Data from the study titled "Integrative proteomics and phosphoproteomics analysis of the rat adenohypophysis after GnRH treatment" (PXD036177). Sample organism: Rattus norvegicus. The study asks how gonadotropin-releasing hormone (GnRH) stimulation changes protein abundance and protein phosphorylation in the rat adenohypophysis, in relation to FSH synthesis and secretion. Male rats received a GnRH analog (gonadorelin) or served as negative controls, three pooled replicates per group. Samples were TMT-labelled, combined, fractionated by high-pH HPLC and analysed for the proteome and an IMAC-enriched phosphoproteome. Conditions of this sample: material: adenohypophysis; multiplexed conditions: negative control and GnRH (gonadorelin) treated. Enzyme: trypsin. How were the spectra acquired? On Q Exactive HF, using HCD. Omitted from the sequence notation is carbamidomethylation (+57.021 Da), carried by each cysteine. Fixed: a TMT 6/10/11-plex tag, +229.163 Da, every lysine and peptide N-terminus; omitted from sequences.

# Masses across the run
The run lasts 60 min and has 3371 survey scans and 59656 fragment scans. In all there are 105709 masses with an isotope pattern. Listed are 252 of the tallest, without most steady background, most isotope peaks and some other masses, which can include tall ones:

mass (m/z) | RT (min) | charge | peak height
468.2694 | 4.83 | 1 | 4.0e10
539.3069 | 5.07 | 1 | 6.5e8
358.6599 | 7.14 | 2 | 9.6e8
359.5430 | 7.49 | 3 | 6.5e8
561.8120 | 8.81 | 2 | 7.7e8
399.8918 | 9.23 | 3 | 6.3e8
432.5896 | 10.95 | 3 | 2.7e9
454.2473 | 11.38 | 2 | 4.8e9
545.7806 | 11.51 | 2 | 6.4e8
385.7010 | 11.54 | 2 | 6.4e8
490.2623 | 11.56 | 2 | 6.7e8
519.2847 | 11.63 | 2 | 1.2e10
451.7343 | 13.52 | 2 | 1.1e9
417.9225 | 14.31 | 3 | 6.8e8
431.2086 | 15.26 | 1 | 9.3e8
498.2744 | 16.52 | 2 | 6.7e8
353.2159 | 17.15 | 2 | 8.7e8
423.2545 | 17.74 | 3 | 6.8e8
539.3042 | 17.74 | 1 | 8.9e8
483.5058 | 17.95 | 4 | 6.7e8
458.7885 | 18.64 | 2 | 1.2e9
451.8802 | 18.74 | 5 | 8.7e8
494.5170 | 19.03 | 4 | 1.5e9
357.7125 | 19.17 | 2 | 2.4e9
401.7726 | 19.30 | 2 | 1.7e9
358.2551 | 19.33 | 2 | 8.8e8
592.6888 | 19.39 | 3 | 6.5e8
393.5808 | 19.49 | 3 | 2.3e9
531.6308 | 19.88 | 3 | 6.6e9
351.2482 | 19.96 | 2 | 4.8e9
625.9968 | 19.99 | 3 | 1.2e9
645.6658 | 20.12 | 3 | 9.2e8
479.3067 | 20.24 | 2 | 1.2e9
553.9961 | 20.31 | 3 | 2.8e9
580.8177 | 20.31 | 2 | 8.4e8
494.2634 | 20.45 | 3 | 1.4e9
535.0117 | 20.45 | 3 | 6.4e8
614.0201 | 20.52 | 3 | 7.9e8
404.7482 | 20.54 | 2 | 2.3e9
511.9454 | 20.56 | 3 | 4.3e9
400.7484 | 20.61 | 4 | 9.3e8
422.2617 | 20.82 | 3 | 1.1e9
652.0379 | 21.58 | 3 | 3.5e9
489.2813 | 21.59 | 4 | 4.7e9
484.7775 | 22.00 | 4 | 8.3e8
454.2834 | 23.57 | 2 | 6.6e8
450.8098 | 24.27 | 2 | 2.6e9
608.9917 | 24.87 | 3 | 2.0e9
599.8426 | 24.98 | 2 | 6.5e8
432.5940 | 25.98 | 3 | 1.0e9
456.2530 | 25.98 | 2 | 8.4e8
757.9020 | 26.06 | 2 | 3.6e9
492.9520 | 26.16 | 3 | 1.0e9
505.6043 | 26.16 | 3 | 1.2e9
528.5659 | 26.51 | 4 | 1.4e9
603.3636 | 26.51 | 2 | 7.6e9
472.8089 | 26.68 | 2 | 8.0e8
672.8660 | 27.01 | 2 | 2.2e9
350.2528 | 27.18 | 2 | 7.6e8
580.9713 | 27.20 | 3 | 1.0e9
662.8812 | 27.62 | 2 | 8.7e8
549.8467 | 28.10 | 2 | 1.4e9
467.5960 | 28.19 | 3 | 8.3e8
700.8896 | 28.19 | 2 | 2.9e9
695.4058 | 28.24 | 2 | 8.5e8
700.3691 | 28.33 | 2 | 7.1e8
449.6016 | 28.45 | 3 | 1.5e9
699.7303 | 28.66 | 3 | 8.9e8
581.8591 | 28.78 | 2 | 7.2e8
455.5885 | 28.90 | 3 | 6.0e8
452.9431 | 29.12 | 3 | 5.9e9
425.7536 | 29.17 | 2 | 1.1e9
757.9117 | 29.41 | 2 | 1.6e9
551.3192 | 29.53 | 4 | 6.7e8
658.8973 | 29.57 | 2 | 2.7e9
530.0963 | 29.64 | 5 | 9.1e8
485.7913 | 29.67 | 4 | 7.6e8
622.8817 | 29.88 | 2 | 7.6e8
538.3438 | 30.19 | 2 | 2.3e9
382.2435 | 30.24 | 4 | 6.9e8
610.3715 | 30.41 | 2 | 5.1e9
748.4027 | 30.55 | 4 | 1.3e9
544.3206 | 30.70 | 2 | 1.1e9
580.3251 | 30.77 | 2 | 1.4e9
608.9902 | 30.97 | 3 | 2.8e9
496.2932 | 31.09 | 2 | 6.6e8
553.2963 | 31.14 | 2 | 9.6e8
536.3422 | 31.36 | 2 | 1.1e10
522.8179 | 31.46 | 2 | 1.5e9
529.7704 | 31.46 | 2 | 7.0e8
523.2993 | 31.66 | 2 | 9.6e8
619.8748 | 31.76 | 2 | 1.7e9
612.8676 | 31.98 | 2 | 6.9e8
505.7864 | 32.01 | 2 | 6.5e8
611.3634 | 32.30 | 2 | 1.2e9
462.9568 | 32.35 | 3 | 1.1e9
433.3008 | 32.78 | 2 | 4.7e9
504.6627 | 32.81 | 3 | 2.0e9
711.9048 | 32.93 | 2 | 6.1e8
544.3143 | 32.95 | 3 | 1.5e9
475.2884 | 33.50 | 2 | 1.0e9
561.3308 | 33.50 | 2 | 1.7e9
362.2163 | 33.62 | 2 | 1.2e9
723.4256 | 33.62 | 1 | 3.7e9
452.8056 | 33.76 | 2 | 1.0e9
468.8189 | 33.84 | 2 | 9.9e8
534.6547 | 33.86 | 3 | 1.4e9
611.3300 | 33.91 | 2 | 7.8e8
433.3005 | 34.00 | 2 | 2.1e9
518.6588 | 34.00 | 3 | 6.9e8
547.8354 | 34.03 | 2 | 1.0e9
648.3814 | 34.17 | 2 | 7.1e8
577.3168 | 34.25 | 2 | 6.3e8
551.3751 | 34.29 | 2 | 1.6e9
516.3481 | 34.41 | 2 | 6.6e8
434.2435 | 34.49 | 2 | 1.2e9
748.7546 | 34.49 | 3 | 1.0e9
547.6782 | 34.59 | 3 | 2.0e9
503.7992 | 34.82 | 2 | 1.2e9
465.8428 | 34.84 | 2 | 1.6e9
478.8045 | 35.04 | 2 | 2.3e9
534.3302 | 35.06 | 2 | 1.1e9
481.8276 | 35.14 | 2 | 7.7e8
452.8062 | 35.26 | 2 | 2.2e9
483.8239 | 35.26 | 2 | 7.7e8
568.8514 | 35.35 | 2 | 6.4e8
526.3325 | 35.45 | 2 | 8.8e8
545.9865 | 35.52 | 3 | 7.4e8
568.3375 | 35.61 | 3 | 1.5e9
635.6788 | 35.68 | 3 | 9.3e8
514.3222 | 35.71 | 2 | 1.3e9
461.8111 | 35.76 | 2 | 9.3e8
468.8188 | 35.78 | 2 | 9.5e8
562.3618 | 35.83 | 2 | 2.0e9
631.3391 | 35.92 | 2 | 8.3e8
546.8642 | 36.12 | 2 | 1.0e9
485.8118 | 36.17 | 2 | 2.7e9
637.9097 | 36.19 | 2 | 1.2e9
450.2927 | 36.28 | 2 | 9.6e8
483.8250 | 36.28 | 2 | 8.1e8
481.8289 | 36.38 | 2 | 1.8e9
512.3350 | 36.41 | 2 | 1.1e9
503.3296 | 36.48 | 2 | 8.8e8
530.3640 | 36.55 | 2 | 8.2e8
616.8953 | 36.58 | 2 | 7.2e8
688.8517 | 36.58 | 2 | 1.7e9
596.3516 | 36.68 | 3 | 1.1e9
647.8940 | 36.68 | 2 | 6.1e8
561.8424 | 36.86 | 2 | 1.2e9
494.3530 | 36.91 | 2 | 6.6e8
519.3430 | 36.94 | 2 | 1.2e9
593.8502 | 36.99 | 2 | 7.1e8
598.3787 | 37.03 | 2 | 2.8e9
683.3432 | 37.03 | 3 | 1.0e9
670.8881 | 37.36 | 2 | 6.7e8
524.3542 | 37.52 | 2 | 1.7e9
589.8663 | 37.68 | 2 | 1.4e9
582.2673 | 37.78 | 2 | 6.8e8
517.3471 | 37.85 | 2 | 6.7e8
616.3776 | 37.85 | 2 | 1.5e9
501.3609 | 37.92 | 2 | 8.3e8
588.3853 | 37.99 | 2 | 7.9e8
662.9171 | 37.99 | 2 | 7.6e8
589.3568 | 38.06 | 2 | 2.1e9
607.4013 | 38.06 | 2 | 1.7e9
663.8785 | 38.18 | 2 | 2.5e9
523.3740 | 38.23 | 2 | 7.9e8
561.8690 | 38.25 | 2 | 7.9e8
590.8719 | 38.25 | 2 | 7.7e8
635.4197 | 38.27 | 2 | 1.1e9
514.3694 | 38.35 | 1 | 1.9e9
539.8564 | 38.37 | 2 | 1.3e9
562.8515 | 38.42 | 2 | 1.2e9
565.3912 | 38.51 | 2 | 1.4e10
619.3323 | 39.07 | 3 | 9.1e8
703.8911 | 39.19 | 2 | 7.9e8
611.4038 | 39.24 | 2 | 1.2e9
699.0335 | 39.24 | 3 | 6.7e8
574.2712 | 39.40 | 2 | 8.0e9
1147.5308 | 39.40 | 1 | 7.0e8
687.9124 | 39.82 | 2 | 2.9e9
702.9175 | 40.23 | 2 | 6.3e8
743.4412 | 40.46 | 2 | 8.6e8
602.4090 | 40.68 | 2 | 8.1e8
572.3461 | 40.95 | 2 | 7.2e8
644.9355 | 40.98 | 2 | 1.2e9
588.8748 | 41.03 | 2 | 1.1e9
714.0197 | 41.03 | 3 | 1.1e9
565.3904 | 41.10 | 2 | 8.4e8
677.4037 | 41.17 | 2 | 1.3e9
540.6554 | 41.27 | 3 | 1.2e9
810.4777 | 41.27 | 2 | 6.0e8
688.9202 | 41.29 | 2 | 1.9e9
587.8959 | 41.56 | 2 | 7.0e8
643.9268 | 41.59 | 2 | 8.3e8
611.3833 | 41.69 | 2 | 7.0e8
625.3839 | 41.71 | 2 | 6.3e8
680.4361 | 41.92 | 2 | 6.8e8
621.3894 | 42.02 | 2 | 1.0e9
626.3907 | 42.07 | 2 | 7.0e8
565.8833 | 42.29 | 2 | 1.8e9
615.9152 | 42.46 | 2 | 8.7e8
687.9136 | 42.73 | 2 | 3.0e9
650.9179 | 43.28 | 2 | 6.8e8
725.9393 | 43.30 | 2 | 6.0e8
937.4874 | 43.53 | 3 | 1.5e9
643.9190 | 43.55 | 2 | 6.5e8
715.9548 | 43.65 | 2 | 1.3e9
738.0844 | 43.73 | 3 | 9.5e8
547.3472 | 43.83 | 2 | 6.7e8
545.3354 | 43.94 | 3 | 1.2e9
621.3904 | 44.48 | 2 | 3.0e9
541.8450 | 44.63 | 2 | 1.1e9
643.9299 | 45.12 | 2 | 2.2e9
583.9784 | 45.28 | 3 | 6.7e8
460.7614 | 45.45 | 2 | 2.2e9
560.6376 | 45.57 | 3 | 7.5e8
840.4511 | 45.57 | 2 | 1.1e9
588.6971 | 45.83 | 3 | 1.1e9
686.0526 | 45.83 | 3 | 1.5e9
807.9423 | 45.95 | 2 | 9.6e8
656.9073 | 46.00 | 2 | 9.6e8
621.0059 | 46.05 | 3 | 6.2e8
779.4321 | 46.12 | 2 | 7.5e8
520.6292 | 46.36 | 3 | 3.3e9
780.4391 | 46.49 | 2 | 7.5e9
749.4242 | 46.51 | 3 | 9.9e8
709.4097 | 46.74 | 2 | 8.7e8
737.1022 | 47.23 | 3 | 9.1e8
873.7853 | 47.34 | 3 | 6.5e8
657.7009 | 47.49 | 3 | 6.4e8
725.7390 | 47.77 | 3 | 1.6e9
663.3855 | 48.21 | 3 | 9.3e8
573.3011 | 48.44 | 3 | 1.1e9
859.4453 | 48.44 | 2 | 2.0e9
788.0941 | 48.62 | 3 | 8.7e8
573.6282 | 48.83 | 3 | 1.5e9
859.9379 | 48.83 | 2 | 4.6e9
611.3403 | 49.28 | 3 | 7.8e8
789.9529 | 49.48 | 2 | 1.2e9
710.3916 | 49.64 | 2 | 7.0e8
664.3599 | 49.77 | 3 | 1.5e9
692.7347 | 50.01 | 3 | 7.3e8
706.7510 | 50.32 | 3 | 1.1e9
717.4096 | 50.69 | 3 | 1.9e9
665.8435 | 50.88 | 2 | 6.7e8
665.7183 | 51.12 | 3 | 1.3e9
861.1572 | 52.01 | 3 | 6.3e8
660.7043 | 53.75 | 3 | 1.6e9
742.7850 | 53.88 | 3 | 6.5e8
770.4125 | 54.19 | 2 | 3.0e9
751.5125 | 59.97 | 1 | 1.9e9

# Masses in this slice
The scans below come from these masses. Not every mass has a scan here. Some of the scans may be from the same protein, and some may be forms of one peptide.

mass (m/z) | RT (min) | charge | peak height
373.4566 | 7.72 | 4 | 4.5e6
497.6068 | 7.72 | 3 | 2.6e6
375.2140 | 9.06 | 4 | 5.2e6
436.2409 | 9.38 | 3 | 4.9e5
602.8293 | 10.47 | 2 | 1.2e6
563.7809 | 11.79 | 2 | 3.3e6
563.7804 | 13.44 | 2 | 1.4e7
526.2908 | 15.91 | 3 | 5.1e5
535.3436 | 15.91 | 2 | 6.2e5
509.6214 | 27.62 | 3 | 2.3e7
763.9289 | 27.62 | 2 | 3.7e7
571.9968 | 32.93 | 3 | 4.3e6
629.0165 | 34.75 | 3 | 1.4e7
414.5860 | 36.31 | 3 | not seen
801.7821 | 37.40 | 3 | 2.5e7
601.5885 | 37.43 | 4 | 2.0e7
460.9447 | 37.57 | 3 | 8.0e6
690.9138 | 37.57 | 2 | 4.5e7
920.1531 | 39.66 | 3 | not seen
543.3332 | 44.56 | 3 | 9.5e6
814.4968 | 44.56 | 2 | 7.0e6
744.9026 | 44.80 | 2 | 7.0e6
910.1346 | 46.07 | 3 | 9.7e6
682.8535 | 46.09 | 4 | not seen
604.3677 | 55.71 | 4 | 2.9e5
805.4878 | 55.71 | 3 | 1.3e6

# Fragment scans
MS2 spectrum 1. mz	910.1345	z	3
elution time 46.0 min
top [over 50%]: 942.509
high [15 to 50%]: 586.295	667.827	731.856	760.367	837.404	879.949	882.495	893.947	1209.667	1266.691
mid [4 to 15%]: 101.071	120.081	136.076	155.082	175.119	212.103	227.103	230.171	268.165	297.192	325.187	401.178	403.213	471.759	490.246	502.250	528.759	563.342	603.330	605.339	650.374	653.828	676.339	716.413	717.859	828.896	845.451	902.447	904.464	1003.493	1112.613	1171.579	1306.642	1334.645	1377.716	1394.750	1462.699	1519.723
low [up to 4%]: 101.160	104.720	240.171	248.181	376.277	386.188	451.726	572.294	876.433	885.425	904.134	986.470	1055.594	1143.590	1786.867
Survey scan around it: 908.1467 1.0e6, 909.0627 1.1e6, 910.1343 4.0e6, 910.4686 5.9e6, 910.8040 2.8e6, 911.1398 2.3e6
Assigned peaks: [(175.12, "y(1)"), (403.21, "y(3)"), (490.25, "y(4)"), (603.33, "y(5)"), (716.41, "y(6)"), (845.45, "y(7)"), (942.51, "y(8)"), (471.76, "y(8) 2+"), (1055.59, "y(9)"), (1112.61, "y(10)"), (1209.67, "y(11)"), (605.34, "y(11) 2+"), (1266.69, "y(12)"), (1394.75, "y(13)"), (902.45, "b(5)"), (451.73, "b(5) 2+"), (1003.49, "b(6)"), (502.25, "b(6) 2+"), (1171.58, "b(8)"), (586.30, "b(8) 2+"), (1334.65, "b(9)"), (667.83, "b(9) 2+"), (1462.70, "b(10)"), (731.86, "b(10) 2+"), (1519.72, "b(11)"), (760.37, "b(11) 2+"), (837.40, "b(13) 2+"), (893.95, "b(14) 2+"), (386.19, "y(3)-NH3"), (1377.72, "y(13)-NH3"), (885.43, "b(5)-NH3"), (986.47, "b(6)-NH3"), (828.90, "b(13)-NH3 2+"), (1143.59, "a(8)"), (1306.64, "a(9)"), (904.13, "precursor-H2O 3+"), (904.46, "precursor-NH3 3+"), (155.08, "internal GP"), (212.10, "internal GPG"), (227.10, "internal PE"), (268.17, "internal PGI"), (325.19, "internal GPGI"), (101.07, "imm Q"), (136.08, "imm Y"), (230.17, "whole tag")]
Rank 1: EREEETPAYQGPGIPELLSPMR, 99%

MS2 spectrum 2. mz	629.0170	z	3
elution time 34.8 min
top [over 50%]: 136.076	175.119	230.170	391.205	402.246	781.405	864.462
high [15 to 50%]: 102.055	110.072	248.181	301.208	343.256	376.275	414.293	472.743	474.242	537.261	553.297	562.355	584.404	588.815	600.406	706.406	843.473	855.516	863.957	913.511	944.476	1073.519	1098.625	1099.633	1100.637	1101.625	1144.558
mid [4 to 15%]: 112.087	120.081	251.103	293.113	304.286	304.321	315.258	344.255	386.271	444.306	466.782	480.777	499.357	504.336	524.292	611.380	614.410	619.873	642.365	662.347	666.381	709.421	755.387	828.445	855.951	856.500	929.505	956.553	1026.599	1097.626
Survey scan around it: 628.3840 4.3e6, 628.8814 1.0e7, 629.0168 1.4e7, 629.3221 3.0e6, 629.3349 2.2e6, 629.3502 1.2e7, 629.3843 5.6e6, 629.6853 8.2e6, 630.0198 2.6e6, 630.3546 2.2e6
Assigned peaks: [(376.28, "y(1)"), (562.36, "y(2)"), (709.42, "y(3)"), (706.41, "y(7) 2+"), (474.24, "b(2)"), (480.78, "b(4) 2+"), (524.29, "b(5) 2+"), (588.82, "b(6) 2+"), (662.35, "b(7) 2+"), (755.39, "b(8) 2+"), (102.06, "imm E"), (120.08, "imm F"), (230.17, "whole tag")]
Rank 1: EDKESEFWK, 90%

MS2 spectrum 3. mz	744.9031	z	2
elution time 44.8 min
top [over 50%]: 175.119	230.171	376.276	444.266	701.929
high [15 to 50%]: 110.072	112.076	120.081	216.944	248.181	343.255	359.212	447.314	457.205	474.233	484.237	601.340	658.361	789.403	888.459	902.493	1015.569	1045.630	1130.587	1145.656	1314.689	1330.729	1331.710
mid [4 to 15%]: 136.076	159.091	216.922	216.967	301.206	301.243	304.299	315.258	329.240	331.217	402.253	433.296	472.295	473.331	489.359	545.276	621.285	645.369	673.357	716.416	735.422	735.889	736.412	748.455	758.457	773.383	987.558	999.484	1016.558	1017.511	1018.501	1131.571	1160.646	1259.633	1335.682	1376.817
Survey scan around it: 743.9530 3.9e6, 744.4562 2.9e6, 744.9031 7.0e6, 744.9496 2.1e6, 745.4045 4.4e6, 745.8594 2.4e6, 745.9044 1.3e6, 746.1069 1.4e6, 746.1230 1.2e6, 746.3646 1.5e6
Assigned peaks: [(175.12, "y(1)"), (474.23, "y(4)"), (888.46, "y(8)"), (1017.51, "y(9)"), (1130.59, "y(10)"), (359.21, "b(1)"), (472.30, "b(2)"), (601.34, "b(3)"), (658.36, "b(4)"), (789.40, "b(5)"), (902.49, "b(6)"), (1015.57, "b(7)"), (1314.69, "b(10)"), (457.21, "y(4)-NH3"), (999.48, "y(9)-H2O"), (331.22, "a(1)"), (735.89, "precursor-H2O 2+"), (230.17, "whole tag")]
Rank 1: ELEGMLLPSDR, 99%

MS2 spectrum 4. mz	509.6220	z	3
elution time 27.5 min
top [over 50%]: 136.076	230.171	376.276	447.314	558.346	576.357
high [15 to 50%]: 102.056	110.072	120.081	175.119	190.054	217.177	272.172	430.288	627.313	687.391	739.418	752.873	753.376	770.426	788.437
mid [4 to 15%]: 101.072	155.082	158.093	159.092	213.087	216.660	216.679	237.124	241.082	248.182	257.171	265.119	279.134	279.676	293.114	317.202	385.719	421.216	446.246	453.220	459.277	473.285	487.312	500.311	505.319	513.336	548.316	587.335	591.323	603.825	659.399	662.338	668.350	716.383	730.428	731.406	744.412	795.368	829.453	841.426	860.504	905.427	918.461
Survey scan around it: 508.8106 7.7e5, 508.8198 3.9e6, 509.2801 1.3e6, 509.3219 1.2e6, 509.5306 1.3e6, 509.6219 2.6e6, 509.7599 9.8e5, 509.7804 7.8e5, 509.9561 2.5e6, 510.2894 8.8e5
Assigned peaks: [(376.28, "y(1)"), (447.31, "y(2)"), (576.36, "y(3)"), (739.42, "y(4)"), (317.20, "b(1)"), (430.29, "b(2)"), (558.35, "b(3)"), (687.39, "b(4)"), (788.44, "b(5)"), (279.68, "y(3)-H2O 2+"), (770.43, "b(5)-H2O"), (659.40, "a(4)"), (237.12, "internal TY-CO"), (265.12, "internal TY"), (293.11, "internal YE"), (101.07, "imm Q"), (102.06, "imm E"), (136.08, "imm Y"), (230.17, "whole tag")]
Rank 1: SLQETYEAK, 99%

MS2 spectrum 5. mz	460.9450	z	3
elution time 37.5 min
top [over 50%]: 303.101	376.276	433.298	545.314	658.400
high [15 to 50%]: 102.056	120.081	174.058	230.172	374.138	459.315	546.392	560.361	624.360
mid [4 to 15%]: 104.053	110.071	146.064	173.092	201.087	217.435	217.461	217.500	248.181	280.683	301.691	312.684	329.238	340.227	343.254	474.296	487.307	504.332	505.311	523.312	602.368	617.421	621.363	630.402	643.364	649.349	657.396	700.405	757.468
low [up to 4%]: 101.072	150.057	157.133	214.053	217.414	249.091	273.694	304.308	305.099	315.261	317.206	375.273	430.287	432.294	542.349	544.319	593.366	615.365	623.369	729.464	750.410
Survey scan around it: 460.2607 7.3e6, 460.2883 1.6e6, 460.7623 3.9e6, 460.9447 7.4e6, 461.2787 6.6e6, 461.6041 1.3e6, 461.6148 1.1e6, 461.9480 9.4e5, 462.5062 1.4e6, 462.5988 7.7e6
Assigned peaks: [(376.28, "y(1)"), (523.31, "y(2)"), (624.36, "y(3)"), (312.68, "y(3) 2+"), (317.21, "b(1)"), (430.29, "b(2)"), (545.31, "b(3)"), (658.40, "b(4)"), (757.47, "b(5)"), (459.32, "y(2)-CH4SO"), (560.36, "y(3)-CH4SO"), (280.68, "y(3)-CH4SO 2+"), (630.40, "a(4)"), (104.05, "imm M"), (230.17, "whole tag")]
Rank 1: SLDLVTM(+15.99)K, 99%

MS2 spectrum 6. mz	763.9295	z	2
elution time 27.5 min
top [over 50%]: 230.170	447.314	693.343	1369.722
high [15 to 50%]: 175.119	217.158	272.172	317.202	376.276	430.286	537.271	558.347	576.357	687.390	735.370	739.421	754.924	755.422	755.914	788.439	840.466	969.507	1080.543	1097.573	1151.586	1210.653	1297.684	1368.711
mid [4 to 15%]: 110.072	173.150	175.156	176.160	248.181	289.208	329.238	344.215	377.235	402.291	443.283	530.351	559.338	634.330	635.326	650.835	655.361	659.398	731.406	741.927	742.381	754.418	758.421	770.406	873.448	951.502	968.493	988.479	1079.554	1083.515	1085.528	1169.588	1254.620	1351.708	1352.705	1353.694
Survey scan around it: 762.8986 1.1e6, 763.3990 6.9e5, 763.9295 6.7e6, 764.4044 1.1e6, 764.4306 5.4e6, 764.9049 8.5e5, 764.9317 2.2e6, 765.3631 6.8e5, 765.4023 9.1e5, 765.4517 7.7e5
The same neutral mass as scan 4, in a different charge state and at about the same time. Shared peaks include that scan's b(2), b(3), b(4), b(5), y(1), y(2), y(3) and y(4).
Assigned peaks: [(376.28, "y(1)"), (447.31, "y(2)"), (576.36, "y(3)"), (739.42, "y(4)"), (840.47, "y(5)"), (969.51, "y(6)"), (1097.57, "y(7)"), (1210.65, "y(8)"), (317.20, "b(1)"), (430.29, "b(2)"), (558.35, "b(3)"), (687.39, "b(4)"), (788.44, "b(5)"), (951.50, "b(6)"), (1080.54, "b(7)"), (1151.59, "b(8)"), (1079.55, "y(7)-H2O"), (289.21, "a(1)"), (402.29, "a(2)"), (530.35, "a(3)"), (659.40, "a(4)"), (754.92, "precursor-H2O 2+"), (755.42, "precursor-NH3 2+"), (230.17, "whole tag")]
Rank 1: SLQETYEAK, 99%

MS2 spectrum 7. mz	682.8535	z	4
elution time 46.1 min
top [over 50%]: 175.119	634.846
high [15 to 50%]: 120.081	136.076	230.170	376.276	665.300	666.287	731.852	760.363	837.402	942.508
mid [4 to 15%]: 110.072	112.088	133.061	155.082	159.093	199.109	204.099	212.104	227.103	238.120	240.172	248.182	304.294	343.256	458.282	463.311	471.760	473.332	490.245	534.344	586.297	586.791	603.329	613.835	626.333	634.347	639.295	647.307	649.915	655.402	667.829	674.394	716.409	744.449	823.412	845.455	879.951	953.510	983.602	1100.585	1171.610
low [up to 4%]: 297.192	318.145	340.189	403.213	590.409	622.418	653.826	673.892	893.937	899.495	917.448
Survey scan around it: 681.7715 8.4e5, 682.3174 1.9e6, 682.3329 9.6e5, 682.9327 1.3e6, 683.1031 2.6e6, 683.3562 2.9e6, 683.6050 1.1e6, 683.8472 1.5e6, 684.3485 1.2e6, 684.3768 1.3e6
The same neutral mass as scan 1, at another charge and at about the same time. Shared peaks include scan 1's y(1), y(3), y(4), y(5), y(6), y(7), y(8) and y(8) 2+.
Assigned peaks: [(175.12, "y(1)"), (403.21, "y(3)"), (490.25, "y(4)"), (603.33, "y(5)"), (716.41, "y(6)"), (845.46, "y(7)"), (942.51, "y(8)"), (471.76, "y(8) 2+"), (586.30, "b(8) 2+"), (667.83, "b(9) 2+"), (731.85, "b(10) 2+"), (760.36, "b(11) 2+"), (837.40, "b(13) 2+"), (893.94, "b(14) 2+"), (212.10, "internal GPG"), (340.19, "internal IPE"), (112.09, "imm R-NH3"), (136.08, "imm Y"), (230.17, "whole tag")]
Rank 1: EREEETPAYQGPGIPELLSPMR, 99%

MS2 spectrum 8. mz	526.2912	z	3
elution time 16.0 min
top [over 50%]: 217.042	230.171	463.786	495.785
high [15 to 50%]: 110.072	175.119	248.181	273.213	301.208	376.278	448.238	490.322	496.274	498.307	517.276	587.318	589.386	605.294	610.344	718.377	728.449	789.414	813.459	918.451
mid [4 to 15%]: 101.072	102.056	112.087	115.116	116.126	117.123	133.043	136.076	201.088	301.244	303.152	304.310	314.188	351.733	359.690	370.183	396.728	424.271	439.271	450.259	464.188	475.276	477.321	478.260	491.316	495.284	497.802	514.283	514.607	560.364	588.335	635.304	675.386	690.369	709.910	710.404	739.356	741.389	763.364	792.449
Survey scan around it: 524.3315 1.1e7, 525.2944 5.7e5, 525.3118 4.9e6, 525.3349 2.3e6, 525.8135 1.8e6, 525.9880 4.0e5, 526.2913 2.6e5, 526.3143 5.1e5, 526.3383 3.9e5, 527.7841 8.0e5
Assigned peaks: [(376.28, "y(1)"), (477.32, "y(2)"), (792.45, "y(5)"), (396.73, "y(5) 2+"), (495.79, "y(7) 2+"), (450.26, "b(2)"), (587.32, "b(3)"), (560.36, "y(3)-CH4SO"), (110.07, "imm H"), (136.08, "imm Y"), (230.17, "whole tag")]
Rank 1: GYHPTPAM(+15.99)TK, 98%

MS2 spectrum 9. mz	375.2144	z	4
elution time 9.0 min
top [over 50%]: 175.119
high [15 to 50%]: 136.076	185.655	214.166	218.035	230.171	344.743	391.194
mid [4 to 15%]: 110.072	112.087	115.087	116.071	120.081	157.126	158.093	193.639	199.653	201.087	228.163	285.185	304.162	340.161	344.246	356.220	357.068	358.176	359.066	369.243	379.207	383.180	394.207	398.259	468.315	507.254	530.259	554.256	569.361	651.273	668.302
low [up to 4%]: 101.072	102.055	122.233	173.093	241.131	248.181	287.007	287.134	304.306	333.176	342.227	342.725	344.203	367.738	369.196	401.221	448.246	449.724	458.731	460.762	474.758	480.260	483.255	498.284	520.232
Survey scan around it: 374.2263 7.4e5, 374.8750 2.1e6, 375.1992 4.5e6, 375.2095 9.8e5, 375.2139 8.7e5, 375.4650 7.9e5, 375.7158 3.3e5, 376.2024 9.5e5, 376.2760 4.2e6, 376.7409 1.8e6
Assigned peaks: [(175.12, "y(1)"), (304.16, "y(2)"), (530.26, "y(4)"), (394.21, "y(6) 2+"), (458.73, "y(7) 2+"), (507.25, "y(8) 2+"), (193.64, "b(1) 2+"), (356.22, "b(4) 2+"), (158.09, "y(1)-NH3"), (287.13, "y(2)-NH3"), (449.72, "y(7)-H2O 2+"), (468.32, "b(2)-NH3"), (102.06, "imm E"), (112.09, "imm R-NH3"), (230.17, "whole tag")]
Rank 1: RVPETRPEER, 99%

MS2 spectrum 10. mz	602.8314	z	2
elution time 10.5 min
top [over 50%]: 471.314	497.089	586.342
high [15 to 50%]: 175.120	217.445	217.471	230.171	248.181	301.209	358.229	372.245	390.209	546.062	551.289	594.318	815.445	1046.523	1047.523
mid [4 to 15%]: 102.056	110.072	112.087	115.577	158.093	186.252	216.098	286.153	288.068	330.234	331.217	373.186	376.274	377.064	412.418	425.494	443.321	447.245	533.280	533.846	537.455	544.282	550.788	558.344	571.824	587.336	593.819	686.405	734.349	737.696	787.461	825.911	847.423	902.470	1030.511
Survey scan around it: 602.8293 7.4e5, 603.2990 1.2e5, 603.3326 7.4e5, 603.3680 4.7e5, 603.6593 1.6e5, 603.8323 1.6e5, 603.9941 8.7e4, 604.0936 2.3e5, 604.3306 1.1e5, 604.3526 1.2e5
Assigned peaks: [(175.12, "y(1)"), (390.21, "y(3)"), (734.35, "y(6)"), (847.42, "y(7)"), (358.23, "b(1)"), (471.31, "b(2)"), (558.34, "b(3)"), (686.41, "b(4)"), (815.45, "b(5)"), (902.47, "b(6)"), (158.09, "y(1)-NH3"), (286.15, "y(2)-NH3"), (373.19, "y(3)-NH3"), (330.23, "a(1)"), (443.32, "a(2)"), (593.82, "precursor-H2O 2+"), (594.32, "precursor-NH3 2+"), (102.06, "imm E"), (112.09, "imm R-NH3"), (230.17, "whole tag")]
Rank 1: QLSQESQR, 99%

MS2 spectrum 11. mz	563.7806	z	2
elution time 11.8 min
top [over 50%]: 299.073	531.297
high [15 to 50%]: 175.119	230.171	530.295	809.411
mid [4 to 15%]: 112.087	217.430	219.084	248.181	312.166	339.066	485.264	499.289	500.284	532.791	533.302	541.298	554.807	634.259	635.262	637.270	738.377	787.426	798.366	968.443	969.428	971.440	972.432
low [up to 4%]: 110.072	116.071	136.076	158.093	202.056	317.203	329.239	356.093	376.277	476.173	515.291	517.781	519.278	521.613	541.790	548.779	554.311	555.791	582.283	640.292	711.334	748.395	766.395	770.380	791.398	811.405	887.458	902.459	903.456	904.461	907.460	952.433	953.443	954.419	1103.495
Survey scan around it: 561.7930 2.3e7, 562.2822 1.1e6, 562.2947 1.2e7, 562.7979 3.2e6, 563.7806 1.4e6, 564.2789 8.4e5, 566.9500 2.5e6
Assigned peaks: [(175.12, "y(1)"), (317.20, "b(1)"), (640.29, "b(3)"), (711.33, "b(4)"), (798.37, "b(5)"), (952.43, "b(7)"), (158.09, "y(1)-NH3"), (312.17, "y(3)-NH3"), (112.09, "imm R-NH3"), (136.08, "imm Y"), (230.17, "whole tag"), (953.44, "b(7) isotope")]
Rank 1: SYCASPGR, 90%

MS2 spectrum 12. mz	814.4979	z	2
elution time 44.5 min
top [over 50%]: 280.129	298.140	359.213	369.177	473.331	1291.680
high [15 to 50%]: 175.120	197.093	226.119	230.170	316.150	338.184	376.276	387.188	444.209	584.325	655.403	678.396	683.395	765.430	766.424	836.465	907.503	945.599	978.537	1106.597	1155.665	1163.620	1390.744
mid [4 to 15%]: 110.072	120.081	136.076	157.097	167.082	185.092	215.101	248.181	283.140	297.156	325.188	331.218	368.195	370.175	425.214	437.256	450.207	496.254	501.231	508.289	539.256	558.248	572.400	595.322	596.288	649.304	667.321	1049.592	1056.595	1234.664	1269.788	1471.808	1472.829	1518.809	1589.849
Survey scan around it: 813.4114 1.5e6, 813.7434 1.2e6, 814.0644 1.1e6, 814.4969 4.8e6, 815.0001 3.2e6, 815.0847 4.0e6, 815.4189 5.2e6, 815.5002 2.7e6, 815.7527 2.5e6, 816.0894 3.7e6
Assigned peaks: [(376.28, "y(1)"), (473.33, "y(2)"), (572.40, "y(3)"), (945.60, "y(6)"), (1269.79, "y(9)"), (359.21, "b(1)"), (584.33, "b(3)"), (683.40, "b(4)"), (1056.60, "b(7)"), (1155.67, "b(8)"), (331.22, "a(1)"), (655.40, "a(4)"), (325.19, "internal PQV"), (136.08, "imm Y"), (230.17, "whole tag")]
Rank 1: EPQVPLYVPK, 99%

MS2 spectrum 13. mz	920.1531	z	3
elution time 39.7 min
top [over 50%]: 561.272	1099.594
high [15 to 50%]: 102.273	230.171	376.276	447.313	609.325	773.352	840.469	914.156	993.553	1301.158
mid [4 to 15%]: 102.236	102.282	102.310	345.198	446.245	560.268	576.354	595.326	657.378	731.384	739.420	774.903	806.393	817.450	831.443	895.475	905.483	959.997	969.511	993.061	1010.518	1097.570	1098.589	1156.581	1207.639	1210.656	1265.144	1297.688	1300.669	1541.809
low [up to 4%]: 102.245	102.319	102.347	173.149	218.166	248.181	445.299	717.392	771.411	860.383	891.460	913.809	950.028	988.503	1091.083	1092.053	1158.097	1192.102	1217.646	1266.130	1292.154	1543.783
Compared with scan 6, this peptide measures about 1231.59 Da heavier. The peaks in common include scan 6's y(1), y(2), y(3), y(4), y(5), y(6), y(7) and y(8).
Assigned peaks: [(376.28, "y(1)"), (447.31, "y(2)"), (576.35, "y(3)"), (739.42, "y(4)"), (840.47, "y(5)"), (969.51, "y(6)"), (1097.57, "y(7)"), (1210.66, "y(8)"), (1297.69, "y(9)"), (1541.81, "y(11)"), (771.41, "y(11) 2+"), (950.03, "y(12) 2+"), (993.55, "y(13) 2+"), (1099.59, "y(15) 2+"), (1207.64, "y(17) 2+"), (345.20, "b(1)"), (446.25, "b(2)"), (561.27, "b(3)"), (773.35, "b(5)"), (860.38, "b(6)"), (1217.65, "b(7)"), (609.33, "b(7) 2+"), (731.38, "b(9) 2+"), (774.90, "b(10) 2+"), (831.44, "b(11) 2+"), (895.48, "b(12) 2+"), (960.00, "b(13) 2+"), (1010.52, "b(14) 2+"), (1092.05, "b(15) 2+"), (1156.58, "b(16) 2+"), (1192.10, "b(17) 2+"), (1091.08, "y(15)-NH3 2+"), (914.16, "precursor-H2O 3+"), (445.30, "internal SK"), (657.38, "internal PDSK"), (230.17, "whole tag")]
Rank 1: DTDPDSKPFSLQETYEAK, 99%

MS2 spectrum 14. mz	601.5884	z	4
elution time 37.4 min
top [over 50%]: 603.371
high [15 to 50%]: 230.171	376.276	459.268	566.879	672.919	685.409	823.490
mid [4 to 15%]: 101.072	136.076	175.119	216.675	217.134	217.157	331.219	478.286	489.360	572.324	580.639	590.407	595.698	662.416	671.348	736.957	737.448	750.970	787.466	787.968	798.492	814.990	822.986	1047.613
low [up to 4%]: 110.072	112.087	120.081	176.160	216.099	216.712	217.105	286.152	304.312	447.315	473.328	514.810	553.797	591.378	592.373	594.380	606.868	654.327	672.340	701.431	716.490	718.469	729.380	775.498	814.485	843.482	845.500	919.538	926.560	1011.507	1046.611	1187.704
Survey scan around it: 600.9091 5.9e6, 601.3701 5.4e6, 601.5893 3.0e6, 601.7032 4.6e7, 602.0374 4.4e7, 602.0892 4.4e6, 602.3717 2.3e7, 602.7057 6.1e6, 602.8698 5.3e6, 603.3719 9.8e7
Assigned peaks: [(376.28, "y(1)"), (489.36, "y(2)"), (590.41, "y(3)"), (718.47, "y(4)"), (919.54, "y(7)"), (572.32, "b(4)"), (685.41, "b(5)"), (798.49, "b(6)"), (845.50, "y(6)-NH3"), (101.07, "imm Q"), (230.17, "whole tag")]
Rank 1: AAAELLQSQGSQAGGSQTLK, 90%

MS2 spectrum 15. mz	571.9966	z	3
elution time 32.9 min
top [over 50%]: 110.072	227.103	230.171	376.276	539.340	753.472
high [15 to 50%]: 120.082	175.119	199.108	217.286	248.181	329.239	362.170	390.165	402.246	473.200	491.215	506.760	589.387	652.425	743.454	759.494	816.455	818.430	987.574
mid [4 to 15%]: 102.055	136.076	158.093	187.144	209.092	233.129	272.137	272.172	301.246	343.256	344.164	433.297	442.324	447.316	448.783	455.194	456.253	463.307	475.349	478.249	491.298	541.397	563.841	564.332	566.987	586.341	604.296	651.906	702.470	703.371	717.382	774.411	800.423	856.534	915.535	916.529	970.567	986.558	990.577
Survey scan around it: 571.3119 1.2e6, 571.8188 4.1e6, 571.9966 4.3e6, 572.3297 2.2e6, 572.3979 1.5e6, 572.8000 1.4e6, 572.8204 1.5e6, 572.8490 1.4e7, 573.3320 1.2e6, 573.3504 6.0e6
Assigned peaks: [(376.28, "y(1)"), (475.35, "y(2)"), (589.39, "y(3)"), (702.47, "y(4)"), (759.49, "y(5)"), (448.78, "y(6) 2+"), (586.34, "b(3)"), (717.38, "b(4)"), (818.43, "b(5)"), (478.25, "b(6) 2+"), (506.76, "b(7) 2+"), (800.42, "b(5)-H2O"), (110.07, "imm H"), (230.17, "whole tag")]
Rank 1: QDLMTHGINVK, 99%

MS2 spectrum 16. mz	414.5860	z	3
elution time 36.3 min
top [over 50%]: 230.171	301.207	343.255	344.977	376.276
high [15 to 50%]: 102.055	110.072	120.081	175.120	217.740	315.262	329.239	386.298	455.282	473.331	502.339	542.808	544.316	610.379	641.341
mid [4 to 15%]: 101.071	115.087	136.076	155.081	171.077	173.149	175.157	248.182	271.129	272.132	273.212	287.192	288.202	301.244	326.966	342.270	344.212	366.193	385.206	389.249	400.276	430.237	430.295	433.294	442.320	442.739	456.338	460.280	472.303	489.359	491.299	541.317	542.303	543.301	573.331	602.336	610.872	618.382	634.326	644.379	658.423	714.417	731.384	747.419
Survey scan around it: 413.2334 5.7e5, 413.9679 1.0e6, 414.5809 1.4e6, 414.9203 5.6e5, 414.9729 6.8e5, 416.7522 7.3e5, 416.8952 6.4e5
Assigned peaks: [(175.12, "y(1)"), (288.20, "y(2)"), (389.25, "y(3)"), (502.34, "y(4)"), (301.21, "y(5) 2+"), (658.42, "y(6)"), (287.19, "b(1)"), (455.28, "b(3)"), (641.34, "b(5)"), (102.06, "imm E"), (230.17, "whole tag")]
Rank 1: GPAEGVLTLR, 90%

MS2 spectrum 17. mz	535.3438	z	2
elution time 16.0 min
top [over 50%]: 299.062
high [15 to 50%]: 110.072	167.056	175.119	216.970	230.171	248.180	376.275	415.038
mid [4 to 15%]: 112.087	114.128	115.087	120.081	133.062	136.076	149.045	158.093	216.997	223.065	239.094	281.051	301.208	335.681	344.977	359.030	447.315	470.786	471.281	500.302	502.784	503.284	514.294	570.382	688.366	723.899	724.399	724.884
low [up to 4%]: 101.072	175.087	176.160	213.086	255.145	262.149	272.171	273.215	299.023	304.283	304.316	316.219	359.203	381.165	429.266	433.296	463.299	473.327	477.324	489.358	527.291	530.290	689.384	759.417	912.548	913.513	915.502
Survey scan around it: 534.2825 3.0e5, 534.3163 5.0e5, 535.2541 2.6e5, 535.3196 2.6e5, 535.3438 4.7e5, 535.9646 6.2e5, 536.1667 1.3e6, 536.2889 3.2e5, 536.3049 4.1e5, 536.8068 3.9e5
Assigned peaks: [(376.28, "y(1)"), (473.33, "y(2)"), (570.38, "y(3)"), (301.21, "b(1)"), (429.27, "b(3)"), (500.30, "b(4)"), (273.22, "a(1)"), (230.17, "whole tag")]
Rank 1: AAGAPPK, 90%

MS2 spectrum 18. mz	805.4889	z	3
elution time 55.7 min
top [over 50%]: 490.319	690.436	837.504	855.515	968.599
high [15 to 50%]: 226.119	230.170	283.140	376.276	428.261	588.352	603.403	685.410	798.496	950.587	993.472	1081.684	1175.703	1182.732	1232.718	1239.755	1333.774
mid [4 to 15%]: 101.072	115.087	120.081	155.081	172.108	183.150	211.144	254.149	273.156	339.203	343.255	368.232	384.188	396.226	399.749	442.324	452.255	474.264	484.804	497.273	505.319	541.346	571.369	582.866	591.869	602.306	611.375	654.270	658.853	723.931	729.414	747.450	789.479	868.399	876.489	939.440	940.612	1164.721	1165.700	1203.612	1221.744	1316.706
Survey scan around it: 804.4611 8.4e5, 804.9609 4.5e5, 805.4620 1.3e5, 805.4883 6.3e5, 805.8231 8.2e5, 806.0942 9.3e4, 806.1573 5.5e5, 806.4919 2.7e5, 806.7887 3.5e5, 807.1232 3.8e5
Assigned peaks: [(376.28, "y(1)"), (490.32, "y(2)"), (603.40, "y(3)"), (690.44, "y(4)"), (837.50, "y(5)"), (950.59, "y(6)"), (1175.70, "y(8)"), (588.35, "y(8) 2+"), (1232.72, "y(9)"), (1333.77, "y(10)"), (723.93, "y(11) 2+"), (343.26, "b(1)"), (442.32, "b(2)"), (571.37, "b(3)"), (685.41, "b(4)"), (798.50, "b(5)"), (855.52, "b(6)"), (968.60, "b(7)"), (1081.68, "b(8)"), (1182.73, "b(9)"), (1239.76, "b(10)"), (1164.72, "b(9)-H2O"), (1165.70, "b(9)-NH3"), (1221.74, "b(10)-H2O"), (155.08, "internal GP"), (226.12, "internal PQ"), (283.14, "internal GPQ"), (339.20, "internal PQL"), (384.19, "internal TGPQ"), (396.23, "internal GPQL"), (101.07, "imm Q"), (120.08, "imm F"), (230.17, "whole tag")]
Rank 1: IVENLGILTGPQLFSLNK, 99%

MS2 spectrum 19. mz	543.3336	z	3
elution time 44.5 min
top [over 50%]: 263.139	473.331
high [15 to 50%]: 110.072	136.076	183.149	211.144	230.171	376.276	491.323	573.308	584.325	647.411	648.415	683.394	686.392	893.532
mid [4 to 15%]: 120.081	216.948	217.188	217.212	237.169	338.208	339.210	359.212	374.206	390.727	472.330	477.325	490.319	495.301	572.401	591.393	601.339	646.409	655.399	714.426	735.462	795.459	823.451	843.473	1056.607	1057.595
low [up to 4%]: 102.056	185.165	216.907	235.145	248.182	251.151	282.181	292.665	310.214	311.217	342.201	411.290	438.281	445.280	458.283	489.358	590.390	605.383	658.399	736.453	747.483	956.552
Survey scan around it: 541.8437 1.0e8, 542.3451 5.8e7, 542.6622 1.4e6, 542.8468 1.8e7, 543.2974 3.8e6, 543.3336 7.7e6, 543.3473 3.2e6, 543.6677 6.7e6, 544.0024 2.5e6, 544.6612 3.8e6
The same neutral mass as scan 12, in a different charge state and at about the same time. Shared peaks include that scan's b(1), b(3), b(4), b(7), y(1), y(2) and y(3).
Assigned peaks: [(376.28, "y(1)"), (473.33, "y(2)"), (237.17, "y(2) 2+"), (572.40, "y(3)"), (735.46, "y(4)"), (359.21, "b(1)"), (584.33, "b(3)"), (683.39, "b(4)"), (893.53, "b(6)"), (1056.61, "b(7)"), (655.40, "a(4)"), (183.15, "internal PL-CO"), (211.14, "internal PL"), (235.15, "internal YV-CO"), (263.14, "internal YV"), (310.21, "internal VPL"), (374.21, "internal PLY"), (102.06, "imm E"), (136.08, "imm Y"), (230.17, "whole tag")]
Rank 1: EPQVPLYVPK, 99%

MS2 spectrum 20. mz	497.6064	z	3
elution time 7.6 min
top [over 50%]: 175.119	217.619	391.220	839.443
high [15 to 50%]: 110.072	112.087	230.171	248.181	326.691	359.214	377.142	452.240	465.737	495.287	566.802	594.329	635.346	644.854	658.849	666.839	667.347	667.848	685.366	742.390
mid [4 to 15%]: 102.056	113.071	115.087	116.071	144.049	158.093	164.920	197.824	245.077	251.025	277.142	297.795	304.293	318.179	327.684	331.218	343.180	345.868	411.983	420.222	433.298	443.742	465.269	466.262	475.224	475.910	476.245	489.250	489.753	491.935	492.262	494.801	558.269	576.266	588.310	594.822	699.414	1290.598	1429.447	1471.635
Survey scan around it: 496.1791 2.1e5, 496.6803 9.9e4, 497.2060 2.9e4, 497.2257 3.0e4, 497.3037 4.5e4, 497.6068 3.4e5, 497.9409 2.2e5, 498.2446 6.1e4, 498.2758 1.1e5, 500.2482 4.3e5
Assigned peaks: [(175.12, "y(1)"), (475.22, "y(4)"), (588.31, "y(5)"), (685.37, "y(6)"), (343.18, "y(6) 2+"), (742.39, "y(7)"), (839.44, "y(8)"), (420.22, "y(8) 2+"), (566.80, "y(10) 2+"), (359.21, "b(1)"), (326.69, "b(3) 2+"), (594.33, "b(9) 2+"), (658.85, "b(10) 2+"), (158.09, "y(1)-NH3"), (667.35, "y(6)-H2O"), (489.75, "y(9)-NH3 2+"), (635.35, "b(3)-NH3"), (318.18, "b(3)-NH3 2+"), (443.74, "b(6)-NH3 2+"), (331.22, "a(1)"), (491.94, "precursor-NH3 3+"), (391.22, "internal HRP"), (102.06, "imm E"), (110.07, "imm H"), (112.09, "imm R-NH3"), (230.17, "whole tag")]
Rank 1: EHRPGPIGNER, 99%

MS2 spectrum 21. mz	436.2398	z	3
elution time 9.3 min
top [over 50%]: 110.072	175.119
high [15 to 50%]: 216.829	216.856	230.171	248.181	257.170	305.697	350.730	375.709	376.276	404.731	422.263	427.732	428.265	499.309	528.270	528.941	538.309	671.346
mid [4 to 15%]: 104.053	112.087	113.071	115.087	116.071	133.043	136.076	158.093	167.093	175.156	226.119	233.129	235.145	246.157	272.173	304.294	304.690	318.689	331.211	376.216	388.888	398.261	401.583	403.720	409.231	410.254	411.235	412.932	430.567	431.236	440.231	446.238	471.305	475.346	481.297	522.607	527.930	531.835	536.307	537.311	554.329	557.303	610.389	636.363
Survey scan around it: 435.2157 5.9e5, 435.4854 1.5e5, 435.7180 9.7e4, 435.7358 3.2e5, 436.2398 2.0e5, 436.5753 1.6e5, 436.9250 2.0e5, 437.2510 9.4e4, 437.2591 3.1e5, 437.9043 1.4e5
Assigned peaks: [(175.12, "y(1)"), (331.21, "y(3)"), (428.27, "y(4)"), (557.30, "y(5)"), (671.35, "y(6)"), (398.26, "b(2)"), (499.31, "b(3)"), (636.36, "b(4)"), (318.69, "b(4) 2+"), (375.71, "b(5) 2+"), (440.23, "b(6) 2+"), (158.09, "y(1)-NH3"), (410.25, "y(4)-H2O"), (411.24, "y(4)-NH3"), (481.30, "b(3)-H2O"), (471.31, "a(3)"), (430.57, "precursor-NH3 3+"), (110.07, "imm H"), (112.09, "imm R-NH3"), (230.17, "whole tag")]
Rank 1: PATHNEPGVR, 99%

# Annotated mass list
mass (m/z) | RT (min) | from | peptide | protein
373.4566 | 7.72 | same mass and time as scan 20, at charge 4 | EHRPGPIGNER | Prrc2b
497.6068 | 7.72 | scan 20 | EHRPGPIGNER | Prrc2b
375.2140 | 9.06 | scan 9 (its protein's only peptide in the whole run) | RVPETRPEER | Nap1l3 (rests on one peptide)
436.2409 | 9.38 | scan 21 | PATHNEPGVR | Septin11
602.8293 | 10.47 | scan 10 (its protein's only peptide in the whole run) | QLSQESQR | Kank2 (rests on one peptide)
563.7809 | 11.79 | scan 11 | SYCASPGR | Prrc2b
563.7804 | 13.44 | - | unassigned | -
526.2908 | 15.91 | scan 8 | GYHPTPAM(+15.99)TK | Epidermal growth factor receptor kinase substrate 8-like protein 2 (A6HXU8)
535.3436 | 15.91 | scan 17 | AAGAPPK | Os9
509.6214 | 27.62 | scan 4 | SLQETYEAK | Septin11 (or a close relative)
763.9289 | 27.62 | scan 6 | SLQETYEAK | Septin11 (or a close relative)
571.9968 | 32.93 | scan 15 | QDLMTHGINVK | Cars2
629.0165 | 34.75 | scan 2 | EDKESEFWK | Os9
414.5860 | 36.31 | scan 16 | GPAEGVLTLR | Epidermal growth factor receptor kinase substrate 8-like protein 2 (A6HXU8)
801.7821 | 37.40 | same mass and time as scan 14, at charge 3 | AAAELLQSQGSQAGGSQTLK | a variant or close relative of Septin11
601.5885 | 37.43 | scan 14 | AAAELLQSQGSQAGGSQTLK | a variant or close relative of Septin11
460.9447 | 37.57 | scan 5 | SLDLVTM(+15.99)K | Septin11 (or a close relative)
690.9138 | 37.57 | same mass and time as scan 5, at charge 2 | SLDLVTM(+15.99)K | Septin11 (or a close relative)
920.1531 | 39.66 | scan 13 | DTDPDSKPFSLQETYEAK | Septin11
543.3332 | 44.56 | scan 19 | EPQVPLYVPK | Epidermal growth factor receptor kinase substrate 8-like protein 2 (A6HXU8)
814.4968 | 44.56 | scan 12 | EPQVPLYVPK | Epidermal growth factor receptor kinase substrate 8-like protein 2 (A6HXU8)
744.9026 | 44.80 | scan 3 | ELEGMLLPSDR | Os9
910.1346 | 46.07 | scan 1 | EREEETPAYQGPGIPELLSPMR | Os9
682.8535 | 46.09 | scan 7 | EREEETPAYQGPGIPELLSPMR | Os9
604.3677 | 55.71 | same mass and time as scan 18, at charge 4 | IVENLGILTGPQLFSLNK | Epidermal growth factor receptor kinase substrate 8-like protein 2 (A6HXU8)
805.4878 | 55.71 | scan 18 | IVENLGILTGPQLFSLNK | Epidermal growth factor receptor kinase substrate 8-like protein 2 (A6HXU8)

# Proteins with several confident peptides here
- Scans 1, 2, 3, 7 and 17: 4 peptides of Protein OS-9 (Os9, Q5RKH6). These scans cover residues 85-106, 289-295, 304-312 and 438-448 of its 666 residues.
- Scans 4, 5, 6, 13, 14 and 21: 5 peptides of Septin-11 (Septin11, B3GNI6) or of its close relatives.
- Scans 8, 12, 16, 18 and 19: 4 peptides of Epidermal growth factor receptor kinase substrate 8-like protein 2 (Eps8l2_predicted, A6HXU8). These scans cover residues 299-308, 426-435, 503-512 and 663-680 of its 743 residues.
- Scans 11 and 20: 2 peptides of Proline-rich coiled-coil 2B (Prrc2b, D3ZZ51). These scans cover residues 804-811 and 1748-1758 of its 2240 residues.